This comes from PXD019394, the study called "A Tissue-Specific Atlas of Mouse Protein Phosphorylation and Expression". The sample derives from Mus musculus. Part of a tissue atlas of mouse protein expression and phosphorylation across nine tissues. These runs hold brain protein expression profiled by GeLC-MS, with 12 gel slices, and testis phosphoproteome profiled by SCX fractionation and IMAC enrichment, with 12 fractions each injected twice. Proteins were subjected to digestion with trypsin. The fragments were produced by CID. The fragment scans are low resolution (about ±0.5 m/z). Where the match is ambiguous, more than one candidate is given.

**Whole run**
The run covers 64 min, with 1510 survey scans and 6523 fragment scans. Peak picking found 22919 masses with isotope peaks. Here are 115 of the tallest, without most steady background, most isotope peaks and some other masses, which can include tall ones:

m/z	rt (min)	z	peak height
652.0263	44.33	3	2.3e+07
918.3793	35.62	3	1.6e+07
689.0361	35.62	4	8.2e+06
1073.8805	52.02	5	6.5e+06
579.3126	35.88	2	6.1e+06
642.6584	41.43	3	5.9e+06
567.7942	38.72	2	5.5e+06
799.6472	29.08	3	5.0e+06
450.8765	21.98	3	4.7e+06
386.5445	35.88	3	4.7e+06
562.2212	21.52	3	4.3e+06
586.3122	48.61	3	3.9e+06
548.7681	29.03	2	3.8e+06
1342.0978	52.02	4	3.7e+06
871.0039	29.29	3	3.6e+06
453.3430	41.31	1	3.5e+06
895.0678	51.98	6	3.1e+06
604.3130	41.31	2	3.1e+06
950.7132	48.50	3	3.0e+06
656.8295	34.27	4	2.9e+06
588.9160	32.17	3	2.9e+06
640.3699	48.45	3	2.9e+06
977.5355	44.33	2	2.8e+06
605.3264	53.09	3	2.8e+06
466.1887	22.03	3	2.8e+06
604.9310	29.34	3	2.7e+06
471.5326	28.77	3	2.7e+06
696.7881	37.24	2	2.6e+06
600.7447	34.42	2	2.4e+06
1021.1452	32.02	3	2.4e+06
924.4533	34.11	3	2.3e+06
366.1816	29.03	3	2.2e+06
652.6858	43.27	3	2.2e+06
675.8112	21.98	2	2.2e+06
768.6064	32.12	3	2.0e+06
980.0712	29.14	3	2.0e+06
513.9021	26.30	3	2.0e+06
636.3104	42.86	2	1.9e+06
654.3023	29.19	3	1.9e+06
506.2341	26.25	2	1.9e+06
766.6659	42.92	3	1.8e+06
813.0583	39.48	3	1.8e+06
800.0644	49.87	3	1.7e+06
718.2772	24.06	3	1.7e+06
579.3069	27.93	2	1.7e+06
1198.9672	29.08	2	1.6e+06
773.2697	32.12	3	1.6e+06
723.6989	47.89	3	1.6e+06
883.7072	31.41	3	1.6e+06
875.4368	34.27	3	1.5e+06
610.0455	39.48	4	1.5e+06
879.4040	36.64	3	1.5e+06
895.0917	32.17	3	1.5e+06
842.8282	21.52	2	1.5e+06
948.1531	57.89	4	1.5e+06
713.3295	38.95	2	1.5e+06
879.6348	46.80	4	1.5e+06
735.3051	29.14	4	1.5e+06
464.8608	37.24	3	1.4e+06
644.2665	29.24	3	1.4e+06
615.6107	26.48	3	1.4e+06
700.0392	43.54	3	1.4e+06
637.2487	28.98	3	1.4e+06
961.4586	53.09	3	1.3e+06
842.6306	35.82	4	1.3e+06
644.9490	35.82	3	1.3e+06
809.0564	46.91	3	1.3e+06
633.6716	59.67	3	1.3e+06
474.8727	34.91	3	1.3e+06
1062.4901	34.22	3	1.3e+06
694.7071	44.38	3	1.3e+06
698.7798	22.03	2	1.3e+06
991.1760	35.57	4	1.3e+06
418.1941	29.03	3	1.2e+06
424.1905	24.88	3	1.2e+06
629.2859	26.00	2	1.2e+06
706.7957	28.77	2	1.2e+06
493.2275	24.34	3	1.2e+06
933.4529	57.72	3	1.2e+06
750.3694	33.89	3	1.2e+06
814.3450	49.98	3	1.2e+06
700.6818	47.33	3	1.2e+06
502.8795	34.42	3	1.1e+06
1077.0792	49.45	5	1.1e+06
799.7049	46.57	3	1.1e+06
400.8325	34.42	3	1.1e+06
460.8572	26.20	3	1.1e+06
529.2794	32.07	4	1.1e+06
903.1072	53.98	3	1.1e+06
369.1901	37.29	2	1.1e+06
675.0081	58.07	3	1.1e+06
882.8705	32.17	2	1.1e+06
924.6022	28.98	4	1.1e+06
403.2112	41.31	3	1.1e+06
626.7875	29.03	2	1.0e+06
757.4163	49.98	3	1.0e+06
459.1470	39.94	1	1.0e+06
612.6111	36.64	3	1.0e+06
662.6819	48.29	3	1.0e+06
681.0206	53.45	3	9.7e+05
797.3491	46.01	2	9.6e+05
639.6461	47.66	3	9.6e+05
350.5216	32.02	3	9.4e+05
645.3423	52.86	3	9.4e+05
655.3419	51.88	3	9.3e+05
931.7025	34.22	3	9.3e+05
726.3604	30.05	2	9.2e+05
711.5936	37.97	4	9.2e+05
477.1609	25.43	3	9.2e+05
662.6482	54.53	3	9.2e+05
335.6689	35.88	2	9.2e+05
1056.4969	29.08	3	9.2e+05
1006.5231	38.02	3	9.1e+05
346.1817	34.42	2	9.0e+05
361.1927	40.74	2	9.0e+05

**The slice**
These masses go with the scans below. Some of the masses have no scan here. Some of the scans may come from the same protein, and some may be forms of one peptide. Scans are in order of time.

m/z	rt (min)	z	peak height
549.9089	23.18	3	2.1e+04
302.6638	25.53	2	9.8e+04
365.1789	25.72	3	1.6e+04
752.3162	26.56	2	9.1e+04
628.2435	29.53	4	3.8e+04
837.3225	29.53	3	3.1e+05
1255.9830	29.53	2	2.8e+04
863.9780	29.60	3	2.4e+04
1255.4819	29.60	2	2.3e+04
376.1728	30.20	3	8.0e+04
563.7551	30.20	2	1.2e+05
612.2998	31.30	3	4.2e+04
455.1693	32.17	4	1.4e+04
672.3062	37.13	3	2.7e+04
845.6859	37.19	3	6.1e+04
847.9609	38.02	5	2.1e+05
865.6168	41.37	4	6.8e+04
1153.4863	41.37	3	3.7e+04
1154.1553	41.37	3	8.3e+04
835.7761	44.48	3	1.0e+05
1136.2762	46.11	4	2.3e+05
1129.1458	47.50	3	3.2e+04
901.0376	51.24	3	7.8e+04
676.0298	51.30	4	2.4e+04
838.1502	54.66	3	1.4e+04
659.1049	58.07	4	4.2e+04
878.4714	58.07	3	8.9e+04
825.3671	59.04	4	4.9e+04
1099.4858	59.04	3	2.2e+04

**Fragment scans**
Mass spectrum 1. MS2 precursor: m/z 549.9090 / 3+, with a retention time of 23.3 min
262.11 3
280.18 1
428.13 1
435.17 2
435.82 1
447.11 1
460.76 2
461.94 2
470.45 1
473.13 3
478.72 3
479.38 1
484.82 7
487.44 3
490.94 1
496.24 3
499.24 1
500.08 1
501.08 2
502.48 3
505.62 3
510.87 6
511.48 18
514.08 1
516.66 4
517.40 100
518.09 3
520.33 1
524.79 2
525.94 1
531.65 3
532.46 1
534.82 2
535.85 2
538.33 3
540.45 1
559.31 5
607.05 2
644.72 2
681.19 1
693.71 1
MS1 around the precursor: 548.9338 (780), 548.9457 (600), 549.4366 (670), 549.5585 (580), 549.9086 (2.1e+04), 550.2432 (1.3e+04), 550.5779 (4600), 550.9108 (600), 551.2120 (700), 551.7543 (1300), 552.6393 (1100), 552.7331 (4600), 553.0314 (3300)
Annotated peaks: 262.11 -> y2, 559.31 -> y5, 435.17 -> y8++, 496.24 -> b9-H3PO4++, 517.40 -> prec-H3PO4+++
Candidates: {"S(+79.97)TS(+79.97)KSKPNVPAESR": "45%", "S(+79.97)T(+79.97)SKSKPNVPAESR": "15%", "ST(+79.97)S(+79.97)KSKPNVPAESR": "15%", "S(+79.97)TSKS(+79.97)KPNVPAESR": "10%", "something unlisted": "15%"}
Same sequence; the site is what is uncertain.
Source protein: Serine/arginine-rich splicing factor 4 (Srsf4, Q8VE97)

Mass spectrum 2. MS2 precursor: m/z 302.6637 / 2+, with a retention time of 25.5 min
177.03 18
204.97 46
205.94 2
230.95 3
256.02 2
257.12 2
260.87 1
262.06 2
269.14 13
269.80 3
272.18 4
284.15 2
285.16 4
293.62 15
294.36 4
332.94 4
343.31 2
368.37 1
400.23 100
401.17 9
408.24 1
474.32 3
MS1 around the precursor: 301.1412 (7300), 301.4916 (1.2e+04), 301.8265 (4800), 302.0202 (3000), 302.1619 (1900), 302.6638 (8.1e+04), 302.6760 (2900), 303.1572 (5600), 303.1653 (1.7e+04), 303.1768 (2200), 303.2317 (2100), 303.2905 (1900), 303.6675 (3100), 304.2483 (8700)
Annotated peaks: none
Candidates: no reliable match

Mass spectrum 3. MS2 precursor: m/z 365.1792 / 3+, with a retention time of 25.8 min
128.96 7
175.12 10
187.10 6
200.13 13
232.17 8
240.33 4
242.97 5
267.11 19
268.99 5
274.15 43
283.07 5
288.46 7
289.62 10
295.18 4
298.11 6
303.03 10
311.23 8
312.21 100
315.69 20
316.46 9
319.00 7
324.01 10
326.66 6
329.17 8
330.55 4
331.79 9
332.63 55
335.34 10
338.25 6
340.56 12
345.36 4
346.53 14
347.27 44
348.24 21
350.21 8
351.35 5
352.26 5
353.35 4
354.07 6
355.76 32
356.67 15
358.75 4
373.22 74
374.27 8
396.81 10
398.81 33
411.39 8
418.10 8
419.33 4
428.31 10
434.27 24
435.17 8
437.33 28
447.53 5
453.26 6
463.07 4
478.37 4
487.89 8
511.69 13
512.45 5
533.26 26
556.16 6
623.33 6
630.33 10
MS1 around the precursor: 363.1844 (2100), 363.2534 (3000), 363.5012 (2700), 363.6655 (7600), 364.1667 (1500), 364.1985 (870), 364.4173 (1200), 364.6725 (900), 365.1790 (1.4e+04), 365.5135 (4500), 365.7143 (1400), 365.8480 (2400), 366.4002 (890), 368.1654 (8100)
Annotated peaks: 175.12 -> y1, 274.15 -> y2, 373.22 -> y3, 533.26 -> y4, 267.11 -> y4++, 630.33 -> y5, 315.69 -> y5++, 511.69 -> y8++, 200.13 -> b2, 398.81 -> y7-H3PO4++, 232.17 -> b5-H3PO4++, 623.33 -> b6-H3PO4, 312.21 -> b6-H3PO4++, 411.39 -> b8-H3PO4++, 332.63 -> prec-H3PO4+++, 374.27 -> y3 M+1
Candidates: {"AKS(+79.97)PPC(+57.02)VVR": "99%"}
Source protein: Pleckstrin homology domain-containing family H member 2 (Plekhh2, Q8C115)

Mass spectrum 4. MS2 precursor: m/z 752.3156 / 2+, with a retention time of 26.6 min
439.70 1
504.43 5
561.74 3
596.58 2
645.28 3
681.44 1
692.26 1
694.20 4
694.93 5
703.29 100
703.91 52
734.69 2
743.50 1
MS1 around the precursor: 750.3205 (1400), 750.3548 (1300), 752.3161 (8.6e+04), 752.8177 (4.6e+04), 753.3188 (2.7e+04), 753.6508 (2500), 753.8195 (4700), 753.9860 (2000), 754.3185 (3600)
Annotated peaks: none
Candidates: not identified

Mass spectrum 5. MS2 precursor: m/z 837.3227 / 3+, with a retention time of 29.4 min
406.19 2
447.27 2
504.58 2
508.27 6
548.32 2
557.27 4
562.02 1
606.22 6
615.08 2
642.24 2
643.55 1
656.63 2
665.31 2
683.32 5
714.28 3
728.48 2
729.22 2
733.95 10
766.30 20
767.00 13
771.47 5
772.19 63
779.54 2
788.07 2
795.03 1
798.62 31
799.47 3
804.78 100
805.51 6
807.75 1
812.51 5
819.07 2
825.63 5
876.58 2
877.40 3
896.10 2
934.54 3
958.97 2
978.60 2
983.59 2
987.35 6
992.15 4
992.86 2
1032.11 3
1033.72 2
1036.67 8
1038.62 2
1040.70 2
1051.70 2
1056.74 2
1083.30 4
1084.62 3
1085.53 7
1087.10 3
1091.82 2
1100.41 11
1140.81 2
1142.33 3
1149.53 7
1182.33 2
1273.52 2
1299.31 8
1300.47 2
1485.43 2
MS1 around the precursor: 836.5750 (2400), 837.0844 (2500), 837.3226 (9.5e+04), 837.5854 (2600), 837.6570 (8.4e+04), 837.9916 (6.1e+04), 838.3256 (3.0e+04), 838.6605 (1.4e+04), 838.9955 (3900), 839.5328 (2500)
Annotated peaks: 896.10 -> y7, 606.22 -> y10++, 714.28 -> y12++, 877.40 -> y14++, 1085.53 -> y18++, 1149.53 -> y19++, 1299.31 -> b11, 557.27 -> y10-H3PO4++, 1036.67 -> y18-H3PO4++, 1100.41 -> y19-H3PO4++, 733.95 -> y19-H3PO4+++ or b13-H2O++, 767.00 -> y19+++ or y20-H3PO4+++, 804.78 -> prec-H3PO4+++, 1300.47 -> b11 M+1
Candidates: {"IVKGEDDYYTDGEES(+79.97)S(+79.97)DDGKK": "98%"}
Source protein: Cilia- and flagella-associated protein 97 (Cfap97, Q6ZPR1)

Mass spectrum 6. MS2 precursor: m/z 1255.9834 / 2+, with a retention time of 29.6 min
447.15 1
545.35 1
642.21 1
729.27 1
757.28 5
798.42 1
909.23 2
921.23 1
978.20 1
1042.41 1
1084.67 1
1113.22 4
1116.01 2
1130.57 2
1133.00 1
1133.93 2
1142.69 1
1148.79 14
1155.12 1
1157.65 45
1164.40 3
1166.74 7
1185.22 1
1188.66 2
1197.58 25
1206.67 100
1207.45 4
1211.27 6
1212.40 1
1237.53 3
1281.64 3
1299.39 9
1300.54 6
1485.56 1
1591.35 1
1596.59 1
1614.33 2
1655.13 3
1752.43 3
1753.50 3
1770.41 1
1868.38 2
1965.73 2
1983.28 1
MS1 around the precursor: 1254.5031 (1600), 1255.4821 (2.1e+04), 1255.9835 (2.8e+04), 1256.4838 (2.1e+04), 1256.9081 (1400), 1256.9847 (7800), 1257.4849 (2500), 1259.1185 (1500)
Annotated peaks: 447.15 -> y4, 1211.27 -> y10, 1753.50 -> y14, 642.21 -> b6, 757.28 -> b7, 1299.39 -> b11, 1485.56 -> b13, 1113.22 -> y10-H3PO4, 1596.59 -> b14-H2O, 1965.73 -> b17-H3PO4, 1206.67 -> prec-H3PO4++, 1212.40 -> y10 M+1, 1300.54 -> b11 M+1
Candidates: {"IVKGEDDYYTDGEES(+79.97)S(+79.97)DDGKK via the M+1 peak": "90%"}
Source protein: Cilia- and flagella-associated protein 97 (Cfap97, Q6ZPR1)

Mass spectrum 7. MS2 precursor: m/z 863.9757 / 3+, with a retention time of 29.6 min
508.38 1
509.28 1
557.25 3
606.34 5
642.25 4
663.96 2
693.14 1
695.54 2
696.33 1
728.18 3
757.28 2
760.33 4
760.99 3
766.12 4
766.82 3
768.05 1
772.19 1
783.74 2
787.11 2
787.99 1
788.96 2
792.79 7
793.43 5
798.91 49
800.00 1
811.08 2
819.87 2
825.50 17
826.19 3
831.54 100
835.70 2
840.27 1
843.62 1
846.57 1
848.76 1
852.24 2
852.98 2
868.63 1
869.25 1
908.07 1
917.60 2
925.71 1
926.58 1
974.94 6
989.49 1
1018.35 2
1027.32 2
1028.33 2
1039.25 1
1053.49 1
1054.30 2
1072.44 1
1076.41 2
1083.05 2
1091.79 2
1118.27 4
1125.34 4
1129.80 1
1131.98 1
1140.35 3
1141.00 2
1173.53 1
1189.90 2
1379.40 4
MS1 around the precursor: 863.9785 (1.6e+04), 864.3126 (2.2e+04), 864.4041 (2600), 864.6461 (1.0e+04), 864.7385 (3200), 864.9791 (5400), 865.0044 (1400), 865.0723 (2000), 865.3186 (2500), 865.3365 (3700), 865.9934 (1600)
Against scan 5, this peptide measures about 79.96 Da heavier. The peaks in common include that scan's y10++. Moved by the same mass, divided by the ion's charge: that scan's b11 to 1379.40, y18++ to 1125.34.
Annotated peaks: 606.34 -> y10++, 974.94 -> y15++, 1125.34 -> y18++, 642.25 -> b6, 757.28 -> b7, 1379.40 -> b11, 557.25 -> y10-H3PO4++, 1076.41 -> y18-H3PO4++, 1140.35 -> y19-H3PO4++, 831.54 -> prec-H3PO4+++
Candidates: {"IVKGEDDYY(+79.97)TDGEES(+79.97)S(+79.97)DDGKK": "55%", "IVKGEDDYYT(+79.97)DGEES(+79.97)S(+79.97)DDGKK": "30%", "IVKGEDDY(+79.97)YTDGEES(+79.97)S(+79.97)DDGKK": "15%"}
Same sequence; the site is what is uncertain.
Source protein: Cilia- and flagella-associated protein 97 (Cfap97, Q6ZPR1)

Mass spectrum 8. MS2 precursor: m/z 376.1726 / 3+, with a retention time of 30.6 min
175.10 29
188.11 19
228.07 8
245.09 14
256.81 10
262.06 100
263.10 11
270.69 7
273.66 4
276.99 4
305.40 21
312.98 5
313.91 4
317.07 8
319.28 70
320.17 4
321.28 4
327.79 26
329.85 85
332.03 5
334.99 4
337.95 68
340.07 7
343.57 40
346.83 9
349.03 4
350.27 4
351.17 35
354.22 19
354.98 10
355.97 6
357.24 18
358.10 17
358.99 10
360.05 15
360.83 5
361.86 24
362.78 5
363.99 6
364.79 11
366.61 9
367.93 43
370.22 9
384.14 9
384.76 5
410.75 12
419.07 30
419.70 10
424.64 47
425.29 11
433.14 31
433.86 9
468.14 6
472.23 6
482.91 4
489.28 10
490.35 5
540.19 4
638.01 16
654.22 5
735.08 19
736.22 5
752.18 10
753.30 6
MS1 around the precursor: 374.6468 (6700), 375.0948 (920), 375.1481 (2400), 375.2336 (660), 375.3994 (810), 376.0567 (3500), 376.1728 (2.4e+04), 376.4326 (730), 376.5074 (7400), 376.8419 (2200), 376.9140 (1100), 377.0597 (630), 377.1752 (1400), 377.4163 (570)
Annotated peaks: 175.10 -> y1, 262.06 -> y2, 188.11 -> y3++, 489.28 -> y4, 273.66 -> y5++, 329.85 -> y6++, 468.14 -> b3, 638.01 -> b5, 319.28 -> b5++, 752.18 -> b6, 433.14 -> b7++, 357.24 -> y3-H2O, 364.79 -> y7-H3PO4++, 540.19 -> b5-H3PO4, 270.69 -> b5-H3PO4++, 654.22 -> b6-H3PO4, 327.79 -> b6-H3PO4++, 384.14 -> b7-H3PO4++, 245.09 -> y4++ or y2-NH3, 343.57 -> prec-H3PO4+++, 753.30 -> b6 M+1
Candidates: {"YHS(+79.97)LGNISR": "99%"}
Source protein: Dystrophia myotonica WD repeat-containing protein (Dmwd, Q08274)

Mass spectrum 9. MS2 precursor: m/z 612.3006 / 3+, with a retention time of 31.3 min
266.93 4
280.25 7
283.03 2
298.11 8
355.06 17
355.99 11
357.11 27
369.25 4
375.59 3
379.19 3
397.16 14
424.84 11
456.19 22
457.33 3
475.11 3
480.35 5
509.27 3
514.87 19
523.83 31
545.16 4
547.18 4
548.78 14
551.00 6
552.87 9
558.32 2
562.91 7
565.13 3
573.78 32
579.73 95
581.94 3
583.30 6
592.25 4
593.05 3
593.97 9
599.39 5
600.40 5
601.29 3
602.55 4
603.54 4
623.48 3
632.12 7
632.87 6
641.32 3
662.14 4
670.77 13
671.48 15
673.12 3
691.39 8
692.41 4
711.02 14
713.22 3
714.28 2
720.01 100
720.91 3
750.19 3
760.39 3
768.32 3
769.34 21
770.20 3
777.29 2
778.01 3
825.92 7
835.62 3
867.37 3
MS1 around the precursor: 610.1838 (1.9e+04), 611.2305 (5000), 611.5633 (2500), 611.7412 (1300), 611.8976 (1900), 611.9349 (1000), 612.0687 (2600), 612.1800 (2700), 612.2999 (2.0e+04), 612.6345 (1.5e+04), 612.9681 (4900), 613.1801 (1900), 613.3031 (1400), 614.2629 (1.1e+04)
Annotated peaks: 456.19 -> y4, 424.84 -> y7++, 523.83 -> y9++, 671.48 -> y11++, 720.01 -> y12++, 769.34 -> y13++, 298.11 -> b3, 397.16 -> b4, 514.87 -> y9-H2O++, 670.77 -> y12-H3PO4++, 691.39 -> b7-H3PO4, 641.32 -> b12-H3PO4++, 579.73 -> prec-H3PO4+++, 457.33 -> y4 M+1, 692.41 -> b7-H3PO4 M+1
Candidates: {"SPLVPKS(+79.97)PTPKS(+79.97)PPSR": "85%", "SPLVPKSPT(+79.97)PKS(+79.97)PPSR": "10%"}
Same sequence; the site is what is uncertain.
Source protein: Alpha-parvin (Parva, Q9EPC1)

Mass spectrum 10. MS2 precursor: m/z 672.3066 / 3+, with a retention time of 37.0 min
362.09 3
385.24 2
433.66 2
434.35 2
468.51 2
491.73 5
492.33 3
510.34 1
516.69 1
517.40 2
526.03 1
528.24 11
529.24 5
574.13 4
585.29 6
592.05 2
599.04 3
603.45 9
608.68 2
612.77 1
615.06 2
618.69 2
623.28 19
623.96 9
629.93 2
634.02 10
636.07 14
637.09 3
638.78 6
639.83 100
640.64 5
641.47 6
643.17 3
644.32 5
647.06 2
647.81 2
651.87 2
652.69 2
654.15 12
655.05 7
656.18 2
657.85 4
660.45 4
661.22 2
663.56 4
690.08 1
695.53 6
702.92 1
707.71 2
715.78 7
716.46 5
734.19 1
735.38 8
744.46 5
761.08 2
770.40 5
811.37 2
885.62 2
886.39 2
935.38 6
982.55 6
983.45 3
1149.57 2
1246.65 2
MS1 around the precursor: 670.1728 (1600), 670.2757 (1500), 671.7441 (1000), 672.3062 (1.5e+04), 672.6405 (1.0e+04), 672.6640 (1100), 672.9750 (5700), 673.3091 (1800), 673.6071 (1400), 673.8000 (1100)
Annotated peaks: 528.24 -> y5, 641.47 -> y6, 770.40 -> y7, 982.55 -> y9, 491.73 -> y9++, 1149.57 -> y10, 623.96 -> y11++, 715.78 -> y13++, 585.29 -> b6, 654.15 -> b7-H2O, 468.51 -> b10-H3PO4++, 574.13 -> b12-H3PO4++, 638.78 -> b13-H3PO4++, 695.53 -> b14-H3PO4++, 735.38 -> b14-H2O++, 639.83 -> prec-H3PO4+++, 529.24 -> y5 M+1, 983.45 -> y9 M+1
Candidates: {"GRGGPC(+57.02)SPPS(+79.97)PDELPANVK": "90%", "GRGGPC(+57.02)S(+79.97)PPSPDELPANVK": "10%"}
Same sequence; the site is what is uncertain.
Source protein: Isoform 4 of Protein scribble homolog (Scrib, Q80U72-4) (or a close relative)

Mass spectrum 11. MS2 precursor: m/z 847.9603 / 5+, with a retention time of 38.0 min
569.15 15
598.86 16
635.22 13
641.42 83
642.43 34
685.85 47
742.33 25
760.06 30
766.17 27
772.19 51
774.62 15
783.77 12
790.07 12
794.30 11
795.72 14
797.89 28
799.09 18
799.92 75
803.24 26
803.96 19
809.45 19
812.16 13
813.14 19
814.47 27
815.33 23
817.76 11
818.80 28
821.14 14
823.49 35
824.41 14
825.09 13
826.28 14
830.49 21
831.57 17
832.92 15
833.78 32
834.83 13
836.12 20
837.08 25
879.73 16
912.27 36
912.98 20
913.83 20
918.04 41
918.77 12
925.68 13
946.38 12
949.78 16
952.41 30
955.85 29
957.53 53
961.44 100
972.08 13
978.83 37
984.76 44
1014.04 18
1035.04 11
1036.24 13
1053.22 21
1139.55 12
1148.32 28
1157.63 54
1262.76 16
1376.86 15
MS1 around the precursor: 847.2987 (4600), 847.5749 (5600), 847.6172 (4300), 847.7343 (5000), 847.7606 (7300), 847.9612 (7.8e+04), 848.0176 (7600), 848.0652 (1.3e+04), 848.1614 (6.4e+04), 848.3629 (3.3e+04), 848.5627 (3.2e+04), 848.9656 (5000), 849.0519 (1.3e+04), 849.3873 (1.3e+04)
Annotated peaks: 598.86 -> y11++, 685.85 -> y13++, 799.92 -> y15++, 957.53 -> y18++, 1157.63 -> y22++, 772.19 -> y22+++, 833.78 -> y24+++, 1262.76 -> b23++, 1376.86 -> b25++, 918.04 -> b25+++, 984.76 -> b27+++
Candidates: {"NTADHDES(+79.97)PPRT(+79.97)PTGNAPSSESDIDISSPNVSHDESIAK via the M+1 peak": "60%", "NTADHDES(+79.97)PPRTPT(+79.97)GNAPSSESDIDISSPNVSHDESIAK via the M+1 peak": "15%", "NT(+79.97)ADHDES(+79.97)PPRTPTGNAPSSESDIDISSPNVSHDESIAK via the M+1 peak": "10%", "something unlisted": "15%"}
Same sequence; the site is what is uncertain.
Source protein: Histone acetyltransferase KAT7 (Kat7, Q5SVQ0)

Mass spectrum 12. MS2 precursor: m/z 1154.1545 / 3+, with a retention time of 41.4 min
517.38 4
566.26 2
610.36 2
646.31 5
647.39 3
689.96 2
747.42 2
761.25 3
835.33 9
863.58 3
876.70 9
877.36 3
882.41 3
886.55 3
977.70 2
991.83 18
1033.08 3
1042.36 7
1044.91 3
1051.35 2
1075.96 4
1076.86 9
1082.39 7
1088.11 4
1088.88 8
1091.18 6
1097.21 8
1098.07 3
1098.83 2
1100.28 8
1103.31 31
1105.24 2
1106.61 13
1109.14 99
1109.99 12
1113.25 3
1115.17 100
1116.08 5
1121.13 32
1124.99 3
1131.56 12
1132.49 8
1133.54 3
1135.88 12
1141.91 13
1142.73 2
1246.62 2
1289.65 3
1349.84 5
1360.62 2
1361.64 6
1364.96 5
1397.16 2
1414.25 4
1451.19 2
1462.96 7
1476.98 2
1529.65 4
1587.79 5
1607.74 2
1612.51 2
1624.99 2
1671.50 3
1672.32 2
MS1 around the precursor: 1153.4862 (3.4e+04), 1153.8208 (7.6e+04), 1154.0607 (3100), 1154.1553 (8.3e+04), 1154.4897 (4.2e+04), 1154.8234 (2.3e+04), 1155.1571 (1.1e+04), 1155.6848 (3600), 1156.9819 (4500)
Annotated peaks: 517.38 -> y5, 646.31 -> y6, 761.25 -> y7, 1131.56 -> y11, 566.26 -> y11++, 1671.50 -> y15, 991.83 -> y18++, 1289.65 -> y23++, 1397.16 -> y25++, 1100.28 -> b19++, 1349.84 -> b24++, 689.96 -> b13-H3PO4++, 1115.17 -> b20-H3PO4++, 1121.13 -> prec-H3PO4+++, 1132.49 -> y11 M+1, 1672.32 -> y15 M+1
Candidates: {"ERPLGLTNGAHYS(+79.97)PLTS(+79.97)DEEPGSEDEPSSAR via the M+2 peak": "55%", "ERPLGLTNGAHYS(+79.97)PLT(+79.97)SDEEPGSEDEPSSAR via the M+2 peak": "10%", "ERPLGLTN(+0.98)GAHY(+79.97)SPLTS(+79.97)DEEPGSEDEPSSAR via the M+1 peak": "5%", "ERPLGLT(+79.97)NGAHYSPLTS(+79.97)DEEPGSEDEPSSAR via the M+2 peak": "5%", "something unlisted": "25%"}
Source protein: Histone-lysine N-methyltransferase, H3 lysine-79 specific (Dot1l, H9LAN6), if the peptide is right

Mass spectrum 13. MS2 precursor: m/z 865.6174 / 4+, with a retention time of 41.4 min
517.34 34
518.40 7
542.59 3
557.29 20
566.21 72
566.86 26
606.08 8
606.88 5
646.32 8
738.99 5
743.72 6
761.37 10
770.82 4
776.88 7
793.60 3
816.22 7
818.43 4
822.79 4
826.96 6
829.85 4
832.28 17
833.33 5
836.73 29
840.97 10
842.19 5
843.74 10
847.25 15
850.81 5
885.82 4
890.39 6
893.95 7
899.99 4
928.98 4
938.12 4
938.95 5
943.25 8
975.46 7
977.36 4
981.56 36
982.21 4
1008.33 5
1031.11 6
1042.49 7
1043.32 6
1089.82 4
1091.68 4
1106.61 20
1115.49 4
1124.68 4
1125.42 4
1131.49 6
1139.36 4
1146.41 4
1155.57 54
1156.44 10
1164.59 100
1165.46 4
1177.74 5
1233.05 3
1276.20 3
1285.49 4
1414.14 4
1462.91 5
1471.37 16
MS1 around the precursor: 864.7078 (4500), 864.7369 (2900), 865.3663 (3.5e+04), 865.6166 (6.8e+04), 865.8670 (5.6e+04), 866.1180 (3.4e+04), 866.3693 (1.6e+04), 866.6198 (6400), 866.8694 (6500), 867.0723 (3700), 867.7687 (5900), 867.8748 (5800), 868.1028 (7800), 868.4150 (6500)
Annotated peaks: 517.34 -> y5, 646.32 -> y6, 761.37 -> y7, 890.39 -> y8, 977.36 -> y9, 1131.49 -> y11, 566.21 -> y11++, 836.73 -> y15++, 843.74 -> b15++, 1164.59 -> b20++, 928.98 -> b17-H3PO4++, 1115.49 -> b20-H3PO4++, 1155.57 -> b20-H2O++, 1471.37 -> b27-H3PO4++, 943.25 -> y17++ or y18-H3PO4++, 981.56 -> b26+++ or a10, 518.40 -> y5 M+1
Candidates: {"ERPLGLTNGAHYS(+79.97)PLTS(+79.97)DEEPGSEDEPSSAR via the M+1 peak": "50%", "ERPLGLTNGAHYS(+79.97)PLT(+79.97)SDEEPGSEDEPSSAR via the M+1 peak": "15%", "ERPLGLTNGAHY(+79.97)SPLTS(+79.97)DEEPGSEDEPSSAR via the M+1 peak": "5%", "ERPLGLTNGAHY(+79.97)S(+79.97)PLTSDEEPGSEDEPSSAR via the M+1 peak": "5%", "something unlisted": "25%"}
Same sequence; the site is what is uncertain.
Source protein: Histone-lysine N-methyltransferase, H3 lysine-79 specific (Dot1l, H9LAN6), if the peptide is right

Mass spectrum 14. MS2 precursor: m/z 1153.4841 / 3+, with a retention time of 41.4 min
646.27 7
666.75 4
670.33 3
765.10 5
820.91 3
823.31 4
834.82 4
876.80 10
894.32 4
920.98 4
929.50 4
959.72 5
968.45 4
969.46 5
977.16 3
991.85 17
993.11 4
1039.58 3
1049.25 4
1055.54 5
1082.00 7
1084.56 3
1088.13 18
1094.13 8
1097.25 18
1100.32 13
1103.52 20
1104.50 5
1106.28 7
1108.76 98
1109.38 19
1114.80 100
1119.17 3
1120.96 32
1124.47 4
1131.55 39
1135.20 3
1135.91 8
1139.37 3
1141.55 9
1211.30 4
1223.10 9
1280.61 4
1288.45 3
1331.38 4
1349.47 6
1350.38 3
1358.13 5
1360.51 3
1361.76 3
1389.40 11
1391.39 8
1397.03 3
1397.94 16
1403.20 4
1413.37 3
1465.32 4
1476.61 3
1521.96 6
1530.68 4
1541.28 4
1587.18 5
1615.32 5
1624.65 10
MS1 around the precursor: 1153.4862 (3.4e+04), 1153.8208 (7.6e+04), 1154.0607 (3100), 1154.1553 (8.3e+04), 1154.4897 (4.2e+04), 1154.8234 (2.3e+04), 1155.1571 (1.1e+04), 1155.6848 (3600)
Annotated peaks: 646.27 -> y6, 1131.55 -> y11, 1389.40 -> y13, 991.85 -> y18++, 1397.03 -> y25++, 1587.18 -> y29++, 1476.61 -> b13, 1100.32 -> b19++, 1358.13 -> b25-H3PO4++, 1397.94 -> b25-H2O++, 1120.96 -> prec-H3PO4+++
Candidates: {"ERPLGLTNGAHYS(+79.97)PLTS(+79.97)DEEPGSEDEPSSAR": "35%", "ERPLGLTNGAHYS(+79.97)PLT(+79.97)SDEEPGSEDEPSSAR": "15%", "ERPLGLT(+79.97)NGAHYSPLTS(+79.97)DEEPGSEDEPSSAR": "10%", "ERPLGLT(+79.97)NGAHYS(+79.97)PLTSDEEPGSEDEPSSAR": "5%", "something unlisted": "35%"}
Same sequence; the site is what is uncertain.
Source protein: Histone-lysine N-methyltransferase, H3 lysine-79 specific (Dot1l, H9LAN6), if the peptide is right

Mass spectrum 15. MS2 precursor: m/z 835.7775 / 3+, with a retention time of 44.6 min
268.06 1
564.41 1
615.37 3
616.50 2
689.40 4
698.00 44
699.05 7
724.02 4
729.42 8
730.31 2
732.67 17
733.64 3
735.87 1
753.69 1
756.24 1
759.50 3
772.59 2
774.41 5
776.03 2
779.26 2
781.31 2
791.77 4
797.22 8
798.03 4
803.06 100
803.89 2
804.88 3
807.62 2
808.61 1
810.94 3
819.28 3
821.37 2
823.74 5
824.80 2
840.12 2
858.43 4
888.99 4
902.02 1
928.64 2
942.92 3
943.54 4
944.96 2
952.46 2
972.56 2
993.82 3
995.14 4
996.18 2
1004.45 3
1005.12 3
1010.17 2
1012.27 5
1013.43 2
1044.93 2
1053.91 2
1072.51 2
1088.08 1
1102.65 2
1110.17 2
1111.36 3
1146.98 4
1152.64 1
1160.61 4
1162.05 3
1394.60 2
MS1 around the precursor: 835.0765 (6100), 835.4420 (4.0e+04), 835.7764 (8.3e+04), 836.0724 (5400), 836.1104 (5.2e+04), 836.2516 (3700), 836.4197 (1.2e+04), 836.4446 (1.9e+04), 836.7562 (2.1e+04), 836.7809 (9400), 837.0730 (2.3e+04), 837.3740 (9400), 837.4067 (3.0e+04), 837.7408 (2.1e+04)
Annotated peaks: 615.37 -> y7, 729.42 -> y8, 858.43 -> y9, 1072.51 -> y11, 698.00 -> y14++, 1160.61 -> y22++, 943.54 -> b9, 732.67 -> y15-H3PO4++, 1004.45 -> y20-H3PO4++, 803.06 -> prec-H3PO4+++, 730.31 -> y8 M+1
Candidates: {"IATISLESKS(+79.97)PPKTLENGGGLVGR via the M+1 peak": "90%", "IATISLESKSPPKT(+79.97)LENGGGLVGR via the M+1 peak": "5%"}
Same sequence; the site is what is uncertain.
Source protein: Histone-lysine N-methyltransferase, H3 lysine-79 specific (Dot1l, H9LAN6)

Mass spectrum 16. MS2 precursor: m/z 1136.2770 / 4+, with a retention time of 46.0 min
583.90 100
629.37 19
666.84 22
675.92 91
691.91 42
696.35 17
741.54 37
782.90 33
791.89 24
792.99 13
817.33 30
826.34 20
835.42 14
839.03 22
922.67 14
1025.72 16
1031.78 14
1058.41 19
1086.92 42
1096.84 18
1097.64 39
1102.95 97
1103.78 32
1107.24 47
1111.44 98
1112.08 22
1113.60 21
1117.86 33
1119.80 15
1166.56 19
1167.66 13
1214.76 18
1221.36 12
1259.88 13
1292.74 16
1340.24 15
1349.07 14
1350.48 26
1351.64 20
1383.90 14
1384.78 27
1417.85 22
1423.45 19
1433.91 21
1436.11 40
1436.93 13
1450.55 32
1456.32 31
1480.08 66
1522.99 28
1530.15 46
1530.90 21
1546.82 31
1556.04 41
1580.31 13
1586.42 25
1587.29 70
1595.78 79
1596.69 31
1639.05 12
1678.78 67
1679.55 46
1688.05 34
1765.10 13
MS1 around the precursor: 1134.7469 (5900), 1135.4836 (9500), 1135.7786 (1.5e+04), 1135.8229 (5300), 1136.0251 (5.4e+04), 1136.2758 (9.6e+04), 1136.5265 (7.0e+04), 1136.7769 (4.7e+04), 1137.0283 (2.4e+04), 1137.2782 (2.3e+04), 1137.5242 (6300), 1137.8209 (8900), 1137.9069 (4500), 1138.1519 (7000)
Annotated peaks: 629.37 -> y5, 1166.56 -> y11, 1350.48 -> y13, 675.92 -> y13++, 839.03 -> y16++, 1480.08 -> y27++, 1530.15 -> y28++, 691.91 -> b11++, 741.54 -> b12++, 791.89 -> b13++, 1595.78 -> b27++, 1688.05 -> b29++, 1765.10 -> b31++, 696.35 -> b6-H3PO4, 826.34 -> b14-H3PO4++, 1112.08 -> b19-H3PO4++, 1340.24 -> b23-H3PO4++, 1383.90 -> b24-H3PO4++, 1546.82 -> b27-H3PO4++, 1639.05 -> b29-H3PO4++, 1678.78 -> b29-H2O++, 583.90 -> y11++ or b15-H3PO4+++, 1096.84 -> b28+++ or b18++, 1111.44 -> prec-H3PO4++++, 1167.66 -> y11 M+1, 1351.64 -> y13 M+1
Candidates: {"RFEHGS(+79.97)PSYIQVTS(+79.97)PMSQQVQTQSPTQPSPGPGQTLQNVR via the M+2 peak": "25%", "RFEHGS(+79.97)PSYIQVTSPMSQQVQTQS(+79.97)PTQPSPGPGQTLQNVR via the M+2 peak": "15%", "RFEHGSPSY(+79.97)IQVTSPMSQQVQTQS(+79.97)PTQPSPGPGQTLQNVR via the M+2 peak": "10%", "RFEHGS(+79.97)PSYIQVTSPMS(+79.97)QQVQTQSPTQPSPGPGQTLQNVR via the M+2 peak": "10%", "something unlisted": "40%"}
Same sequence; the site is what is uncertain.
Source protein: E1A-binding protein p400 (Ep400, Q8CHI8), if the peptide is right

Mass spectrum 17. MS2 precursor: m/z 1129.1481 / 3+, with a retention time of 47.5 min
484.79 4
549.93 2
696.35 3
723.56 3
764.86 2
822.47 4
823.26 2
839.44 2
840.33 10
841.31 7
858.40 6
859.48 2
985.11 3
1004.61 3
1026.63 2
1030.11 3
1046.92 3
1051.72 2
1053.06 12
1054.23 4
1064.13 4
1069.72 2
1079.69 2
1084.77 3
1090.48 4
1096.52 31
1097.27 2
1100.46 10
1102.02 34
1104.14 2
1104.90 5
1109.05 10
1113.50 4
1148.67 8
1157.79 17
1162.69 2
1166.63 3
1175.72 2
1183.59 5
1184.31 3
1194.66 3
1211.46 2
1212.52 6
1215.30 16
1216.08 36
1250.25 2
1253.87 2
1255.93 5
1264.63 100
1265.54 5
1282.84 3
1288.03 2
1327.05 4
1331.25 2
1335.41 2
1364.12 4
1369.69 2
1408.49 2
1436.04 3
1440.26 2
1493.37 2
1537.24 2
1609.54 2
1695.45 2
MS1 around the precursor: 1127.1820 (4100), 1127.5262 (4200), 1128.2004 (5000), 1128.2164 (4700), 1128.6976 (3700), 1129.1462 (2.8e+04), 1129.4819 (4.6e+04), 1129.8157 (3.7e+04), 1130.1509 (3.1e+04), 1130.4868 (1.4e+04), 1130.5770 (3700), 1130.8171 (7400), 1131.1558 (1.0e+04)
Annotated peaks: 484.79 -> y9++, 1102.02 -> y19++, 1216.08 -> y21++, 1264.63 -> y22++, 1436.04 -> y25++, 858.40 -> b8, 1183.59 -> b11, 1079.69 -> y10-H2O, 1004.61 -> y18-H3PO4++, 1053.06 -> y19-H3PO4++, 1537.24 -> y28-H3PO4++, 840.33 -> b8-H2O, 1157.79 -> y20-H2O++ or y20-NH3++, 1096.52 -> prec-H3PO4+++, 859.48 -> b8 M+1
Candidates: {"TIGENDEVPVEPES(+79.97)DS(+79.97)GDEEEEGPIVLGRK": "90%"}
Source protein: Probable ATP-dependent RNA helicase DDX27 (Ddx27, Q921N6)

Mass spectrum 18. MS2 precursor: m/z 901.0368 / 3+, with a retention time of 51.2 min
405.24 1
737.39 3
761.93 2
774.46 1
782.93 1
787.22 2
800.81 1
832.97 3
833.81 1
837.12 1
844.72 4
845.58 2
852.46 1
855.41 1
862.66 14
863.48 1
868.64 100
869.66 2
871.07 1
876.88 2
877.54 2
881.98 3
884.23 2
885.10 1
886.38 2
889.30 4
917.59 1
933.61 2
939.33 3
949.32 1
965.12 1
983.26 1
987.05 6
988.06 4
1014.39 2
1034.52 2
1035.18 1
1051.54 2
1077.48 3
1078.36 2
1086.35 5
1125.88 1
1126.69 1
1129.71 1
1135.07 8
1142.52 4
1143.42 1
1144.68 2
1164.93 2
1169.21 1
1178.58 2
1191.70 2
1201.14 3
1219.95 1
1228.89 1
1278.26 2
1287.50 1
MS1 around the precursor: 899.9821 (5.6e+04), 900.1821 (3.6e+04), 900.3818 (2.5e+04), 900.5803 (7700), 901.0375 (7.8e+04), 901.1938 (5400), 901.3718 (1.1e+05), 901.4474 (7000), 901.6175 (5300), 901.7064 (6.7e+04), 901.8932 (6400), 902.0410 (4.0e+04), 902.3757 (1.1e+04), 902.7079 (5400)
Annotated peaks: 737.39 -> y6, 939.33 -> y8, 844.72 -> y14++, 987.05 -> y17++, 1051.54 -> y18++, 1135.07 -> y19++, 881.98 -> b15++, 1086.35 -> y19-H3PO4++, 1142.52 -> y20-H3PO4++, 868.64 -> prec-H3PO4+++
Candidates: {"FGDIS(+79.97)EGEVDHSFFDSDFEDAKK": "90%", "FGDISEGEVDHS(+79.97)FFDSDFEDAKK": "5%"}
Same sequence; the site is what is uncertain.
Source protein: Cilia- and flagella-associated protein 97 (Cfap97, Q6ZPR1)

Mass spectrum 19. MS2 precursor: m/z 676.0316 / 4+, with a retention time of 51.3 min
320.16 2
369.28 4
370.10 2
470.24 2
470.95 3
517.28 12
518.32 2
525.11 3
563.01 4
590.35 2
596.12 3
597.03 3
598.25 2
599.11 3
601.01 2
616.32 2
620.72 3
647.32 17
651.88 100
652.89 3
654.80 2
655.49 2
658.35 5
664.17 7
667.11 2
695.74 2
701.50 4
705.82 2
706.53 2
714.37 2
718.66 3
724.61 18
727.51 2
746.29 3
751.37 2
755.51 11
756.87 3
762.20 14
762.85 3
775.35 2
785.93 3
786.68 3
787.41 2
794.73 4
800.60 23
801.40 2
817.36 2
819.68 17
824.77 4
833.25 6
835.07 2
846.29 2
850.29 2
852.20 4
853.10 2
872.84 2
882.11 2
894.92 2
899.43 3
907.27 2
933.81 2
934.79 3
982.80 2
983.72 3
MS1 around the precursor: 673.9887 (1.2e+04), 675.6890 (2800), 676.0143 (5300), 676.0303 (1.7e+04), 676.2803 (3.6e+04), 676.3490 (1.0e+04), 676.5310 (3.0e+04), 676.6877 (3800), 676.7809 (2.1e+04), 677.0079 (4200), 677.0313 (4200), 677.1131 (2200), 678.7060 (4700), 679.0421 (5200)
Annotated peaks: 320.16 -> b3, 724.61 -> y19-H3PO4+++, 762.20 -> y20-H3PO4+++, 800.60 -> y21-H3PO4+++, 817.36 -> b8-H2O, 775.35 -> b14-H3PO4++, 819.68 -> y22-H3PO4+++ or b22-H3PO4+++, 651.88 -> prec-H3PO4++++
Candidates: {"FGDISEGEVDHS(+79.97)FFDSDFEDAKK": "50%", "FGDIS(+79.97)EGEVDHSFFDSDFEDAKK": "45%"}
Same sequence; the site is what is uncertain.
Source protein: Cilia- and flagella-associated protein 97 (Cfap97, Q6ZPR1)

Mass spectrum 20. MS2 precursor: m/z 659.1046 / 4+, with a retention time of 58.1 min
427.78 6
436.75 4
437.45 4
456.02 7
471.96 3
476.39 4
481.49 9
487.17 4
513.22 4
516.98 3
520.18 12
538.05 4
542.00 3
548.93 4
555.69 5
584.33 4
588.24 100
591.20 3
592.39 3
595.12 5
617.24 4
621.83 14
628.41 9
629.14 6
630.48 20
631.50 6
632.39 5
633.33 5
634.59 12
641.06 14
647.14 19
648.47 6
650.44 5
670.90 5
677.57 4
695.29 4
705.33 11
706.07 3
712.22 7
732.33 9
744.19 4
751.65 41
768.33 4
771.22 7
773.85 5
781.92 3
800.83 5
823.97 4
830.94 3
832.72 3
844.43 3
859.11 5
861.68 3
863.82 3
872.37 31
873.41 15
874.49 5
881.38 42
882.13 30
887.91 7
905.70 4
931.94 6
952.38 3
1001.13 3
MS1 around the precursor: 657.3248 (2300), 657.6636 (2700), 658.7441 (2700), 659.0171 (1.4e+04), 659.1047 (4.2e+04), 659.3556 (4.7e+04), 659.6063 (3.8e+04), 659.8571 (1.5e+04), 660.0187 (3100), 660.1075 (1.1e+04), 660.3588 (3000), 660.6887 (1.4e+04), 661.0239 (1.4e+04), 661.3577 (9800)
Annotated peaks: 520.18 -> y4, 732.33 -> y6, 628.41 -> y11++, 881.38 -> y15++, 588.24 -> y15+++, 621.83 -> y16+++, 872.37 -> b8, 781.92 -> b15-H3PO4++, 641.06 -> b12-H3PO4++ or b6-NH3, 705.33 -> b19+++ or b20-H3PO4+++, 873.41 -> b8 M+1
Candidates: {"GEKPFVLTPELS(+79.97)PGKLQVLPFEK": "99%"}
Source protein: Mdm2-binding protein (Mtbp, Q8BJS8)

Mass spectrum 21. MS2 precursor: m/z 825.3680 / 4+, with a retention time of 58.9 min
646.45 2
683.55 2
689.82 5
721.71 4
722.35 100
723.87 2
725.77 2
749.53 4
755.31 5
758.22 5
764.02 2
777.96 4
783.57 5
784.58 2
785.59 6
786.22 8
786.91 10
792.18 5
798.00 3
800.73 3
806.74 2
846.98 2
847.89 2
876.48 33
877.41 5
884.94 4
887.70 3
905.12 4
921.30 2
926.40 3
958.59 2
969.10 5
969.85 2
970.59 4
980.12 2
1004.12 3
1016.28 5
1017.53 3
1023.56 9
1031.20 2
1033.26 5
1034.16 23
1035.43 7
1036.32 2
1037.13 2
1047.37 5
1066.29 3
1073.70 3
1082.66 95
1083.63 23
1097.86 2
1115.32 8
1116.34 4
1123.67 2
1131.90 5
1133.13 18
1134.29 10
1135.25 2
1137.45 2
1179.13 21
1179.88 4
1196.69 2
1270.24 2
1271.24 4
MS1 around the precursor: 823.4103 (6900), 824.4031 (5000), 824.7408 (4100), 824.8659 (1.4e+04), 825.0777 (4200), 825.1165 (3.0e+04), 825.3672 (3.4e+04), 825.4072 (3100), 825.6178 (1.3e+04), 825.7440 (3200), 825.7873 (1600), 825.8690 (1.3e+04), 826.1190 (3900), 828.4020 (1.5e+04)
Annotated peaks: 876.48 -> y14++, 1082.66 -> y18++, 1131.90 -> y19++, 905.12 -> b9, 1034.16 -> b10, 1133.13 -> b11, 1115.32 -> b11-H2O, 722.35 -> y19-H3PO4+++ or y18+++, 1134.29 -> b11 M+1
Candidates: {"ASAGQDDIFEVPESVVSDMEEERS(+79.97)PSHLR via the M+2 peak": "75%", "ASAGQDDIFEVPESVVSDMEEERSPS(+79.97)HLR via the M+2 peak": "20%"}
Same sequence; the site is what is uncertain.
Source protein: Cell cycle checkpoint control protein RAD9B (Rad9b, Q6WBX7)

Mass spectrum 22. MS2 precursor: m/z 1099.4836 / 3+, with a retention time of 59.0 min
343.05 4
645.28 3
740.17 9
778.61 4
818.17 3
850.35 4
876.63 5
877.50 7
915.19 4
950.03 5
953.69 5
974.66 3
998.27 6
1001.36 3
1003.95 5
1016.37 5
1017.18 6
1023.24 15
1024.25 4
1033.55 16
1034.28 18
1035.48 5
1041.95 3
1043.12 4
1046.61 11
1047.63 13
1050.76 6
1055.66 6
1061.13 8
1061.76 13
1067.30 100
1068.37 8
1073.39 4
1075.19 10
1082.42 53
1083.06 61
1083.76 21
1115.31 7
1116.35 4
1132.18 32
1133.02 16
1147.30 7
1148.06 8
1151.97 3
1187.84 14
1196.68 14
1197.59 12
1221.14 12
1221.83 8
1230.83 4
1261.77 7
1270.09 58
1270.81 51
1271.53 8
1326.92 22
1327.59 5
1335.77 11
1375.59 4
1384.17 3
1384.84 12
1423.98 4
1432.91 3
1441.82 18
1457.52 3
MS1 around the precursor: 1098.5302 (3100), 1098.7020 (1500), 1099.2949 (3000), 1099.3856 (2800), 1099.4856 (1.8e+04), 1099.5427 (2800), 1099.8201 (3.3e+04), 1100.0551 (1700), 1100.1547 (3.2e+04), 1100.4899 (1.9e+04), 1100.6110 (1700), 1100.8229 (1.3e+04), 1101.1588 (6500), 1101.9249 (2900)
Annotated peaks: 1082.42 -> y18++, 1132.18 -> y19++, 1196.68 -> y20++, 1270.09 -> y21++, 1326.92 -> y22++, 1441.82 -> y24++, 1023.24 -> y26+++, 645.28 -> b7, 1034.28 -> b10, 1221.14 -> y21-H3PO4++, 740.17 -> b8-H2O, 1016.37 -> b10-H2O, 1115.31 -> b11-H2O, 1033.55 -> y18-H3PO4++ or y17++, 1187.84 -> y20-H2O++ or y20-NH3++, 1067.30 -> prec-H3PO4+++
Candidates: {"ASAGQDDIFEVPESVVSDMEEERS(+79.97)PSHLR": "60%", "ASAGQDDIFEVPESVVSDMEEERSPS(+79.97)HLR": "15%", "ASAGQDDIFEVPESVVS(+79.97)DMEEERSPSHLR": "5%", "something unlisted": "20%"}
Same sequence; the site is what is uncertain.
Source protein: Cell cycle checkpoint control protein RAD9B (Rad9b, Q6WBX7)

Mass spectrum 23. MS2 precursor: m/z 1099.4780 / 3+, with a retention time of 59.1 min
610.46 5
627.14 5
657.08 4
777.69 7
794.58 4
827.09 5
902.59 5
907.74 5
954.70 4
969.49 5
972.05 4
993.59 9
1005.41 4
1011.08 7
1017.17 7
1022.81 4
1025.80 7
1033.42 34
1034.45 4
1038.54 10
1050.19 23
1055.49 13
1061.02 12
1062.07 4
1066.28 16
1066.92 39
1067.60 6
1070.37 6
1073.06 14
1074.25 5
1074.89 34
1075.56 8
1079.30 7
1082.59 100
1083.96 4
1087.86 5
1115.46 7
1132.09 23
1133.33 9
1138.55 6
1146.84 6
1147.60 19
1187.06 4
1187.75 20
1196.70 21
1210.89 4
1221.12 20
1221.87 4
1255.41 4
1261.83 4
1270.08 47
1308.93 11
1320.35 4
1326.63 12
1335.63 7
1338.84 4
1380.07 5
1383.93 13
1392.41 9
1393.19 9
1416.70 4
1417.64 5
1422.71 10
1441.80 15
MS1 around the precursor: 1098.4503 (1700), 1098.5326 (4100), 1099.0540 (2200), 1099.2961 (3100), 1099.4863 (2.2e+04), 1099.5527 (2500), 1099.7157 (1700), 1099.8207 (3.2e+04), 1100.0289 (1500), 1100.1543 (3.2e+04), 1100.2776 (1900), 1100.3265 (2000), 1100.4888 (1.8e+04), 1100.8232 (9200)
Annotated peaks: 969.49 -> y16++, 1082.59 -> y18++, 1132.09 -> y19++, 1196.70 -> y20++, 1270.08 -> y21++, 1326.63 -> y22++, 1441.80 -> y24++, 1147.60 -> y20-H3PO4++, 1187.75 -> y20-H2O++, 1221.12 -> y21-H3PO4++, 627.14 -> b7-H2O, 1115.46 -> b11-H2O, 1383.93 -> y23++ or b25-H2O++, 1066.92 -> prec-H3PO4+++
Candidates: {"ASAGQDDIFEVPESVVSDMEEERS(+79.97)PSHLR": "60%", "ASAGQDDIFEVPESVVSDMEEERSPS(+79.97)HLR": "15%", "ASAGQDDIFEVPESVVS(+79.97)DMEEERSPSHLR": "15%"}
Same sequence; the site is what is uncertain.
Source protein: Cell cycle checkpoint control protein RAD9B (Rad9b, Q6WBX7)

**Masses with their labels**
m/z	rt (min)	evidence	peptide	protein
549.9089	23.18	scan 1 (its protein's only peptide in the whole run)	S(+79.97)TS(+79.97)KSKPNVPAESR (site uncertain)	Srsf4 (rests on one peptide)
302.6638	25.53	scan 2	unlabelled	-
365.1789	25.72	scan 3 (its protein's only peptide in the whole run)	AKS(+79.97)PPC(+57.02)VVR	Plekhh2 (rests on one peptide)
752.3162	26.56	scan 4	unlabelled	-
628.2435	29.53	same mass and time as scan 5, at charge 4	IVKGEDDYYTDGEES(+79.97)S(+79.97)DDGKK	Cfap97
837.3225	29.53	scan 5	IVKGEDDYYTDGEES(+79.97)S(+79.97)DDGKK	Cfap97
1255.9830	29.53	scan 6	IVKGEDDYYTDGEES(+79.97)S(+79.97)DDGKK via the M+1 peak	Cfap97
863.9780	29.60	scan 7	IVKGEDDYY(+79.97)TDGEES(+79.97)S(+79.97)DDGKK (site uncertain)	Cfap97
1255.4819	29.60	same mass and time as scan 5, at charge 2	IVKGEDDYYTDGEES(+79.97)S(+79.97)DDGKK	Cfap97
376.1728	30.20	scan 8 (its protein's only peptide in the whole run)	YHS(+79.97)LGNISR	Dmwd (rests on one peptide)
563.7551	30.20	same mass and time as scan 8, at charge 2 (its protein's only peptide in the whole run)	YHS(+79.97)LGNISR	Dmwd (rests on one peptide)
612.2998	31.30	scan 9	SPLVPKS(+79.97)PTPKS(+79.97)PPSR (site uncertain)	Parva
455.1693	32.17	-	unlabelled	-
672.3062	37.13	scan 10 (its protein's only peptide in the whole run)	GRGGPC(+57.02)SPPS(+79.97)PDELPANVK (site uncertain)	Scrib (or a close relative) (rests on one peptide)
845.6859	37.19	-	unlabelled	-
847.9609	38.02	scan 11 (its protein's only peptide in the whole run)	NTADHDES(+79.97)PPRT(+79.97)PTGNAPSSESDIDISSPNVSHDESIAK via the M+1 peak (site uncertain)	Kat7 (rests on one peptide)
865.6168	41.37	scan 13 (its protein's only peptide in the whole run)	ERPLGLTNGAHYS(+79.97)PLTS(+79.97)DEEPGSEDEPSSAR via the M+1 peak (only a guess)	Dot1l, if the peptide is right (rests on one peptide)
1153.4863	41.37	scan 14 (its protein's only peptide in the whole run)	ERPLGLTNGAHYS(+79.97)PLTS(+79.97)DEEPGSEDEPSSAR (only a guess)	Dot1l, if the peptide is right (rests on one peptide)
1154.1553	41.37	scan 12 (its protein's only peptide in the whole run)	ERPLGLTNGAHYS(+79.97)PLTS(+79.97)DEEPGSEDEPSSAR via the M+2 peak (uncertain)	Dot1l, if the peptide is right (rests on one peptide)
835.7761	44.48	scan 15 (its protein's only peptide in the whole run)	IATISLESKS(+79.97)PPKTLENGGGLVGR via the M+1 peak (site uncertain)	Dot1l (rests on one peptide)
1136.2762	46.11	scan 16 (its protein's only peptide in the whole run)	RFEHGS(+79.97)PSYIQVTS(+79.97)PMSQQVQTQSPTQPSPGPGQTLQNVR via the M+2 peak (only a guess)	Ep400, if the peptide is right (rests on one peptide)
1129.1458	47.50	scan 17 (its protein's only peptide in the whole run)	TIGENDEVPVEPES(+79.97)DS(+79.97)GDEEEEGPIVLGRK	Ddx27 (rests on one peptide)
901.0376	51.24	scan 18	FGDIS(+79.97)EGEVDHSFFDSDFEDAKK (site uncertain)	Cfap97
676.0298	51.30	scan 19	FGDISEGEVDHS(+79.97)FFDSDFEDAKK (site uncertain)	Cfap97
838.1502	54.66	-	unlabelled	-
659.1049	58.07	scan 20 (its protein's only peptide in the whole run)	GEKPFVLTPELS(+79.97)PGKLQVLPFEK	Mtbp (rests on one peptide)
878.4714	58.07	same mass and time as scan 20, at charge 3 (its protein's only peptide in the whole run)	GEKPFVLTPELS(+79.97)PGKLQVLPFEK	Mtbp (rests on one peptide)
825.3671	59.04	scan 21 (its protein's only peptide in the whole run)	ASAGQDDIFEVPESVVSDMEEERS(+79.97)PSHLR via the M+2 peak (site uncertain)	Rad9b (rests on one peptide)
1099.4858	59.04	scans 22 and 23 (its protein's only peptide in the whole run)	ASAGQDDIFEVPESVVSDMEEERS(+79.97)PSHLR (site uncertain)	Rad9b (rests on one peptide)

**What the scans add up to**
- Scans 5, 6, 7, 18 and 19: 2 peptides of Cilia- and flagella-associated protein 97 (Cfap97, Q6ZPR1). These scans cover residues 4-26 and 146-166 of its 541 residues.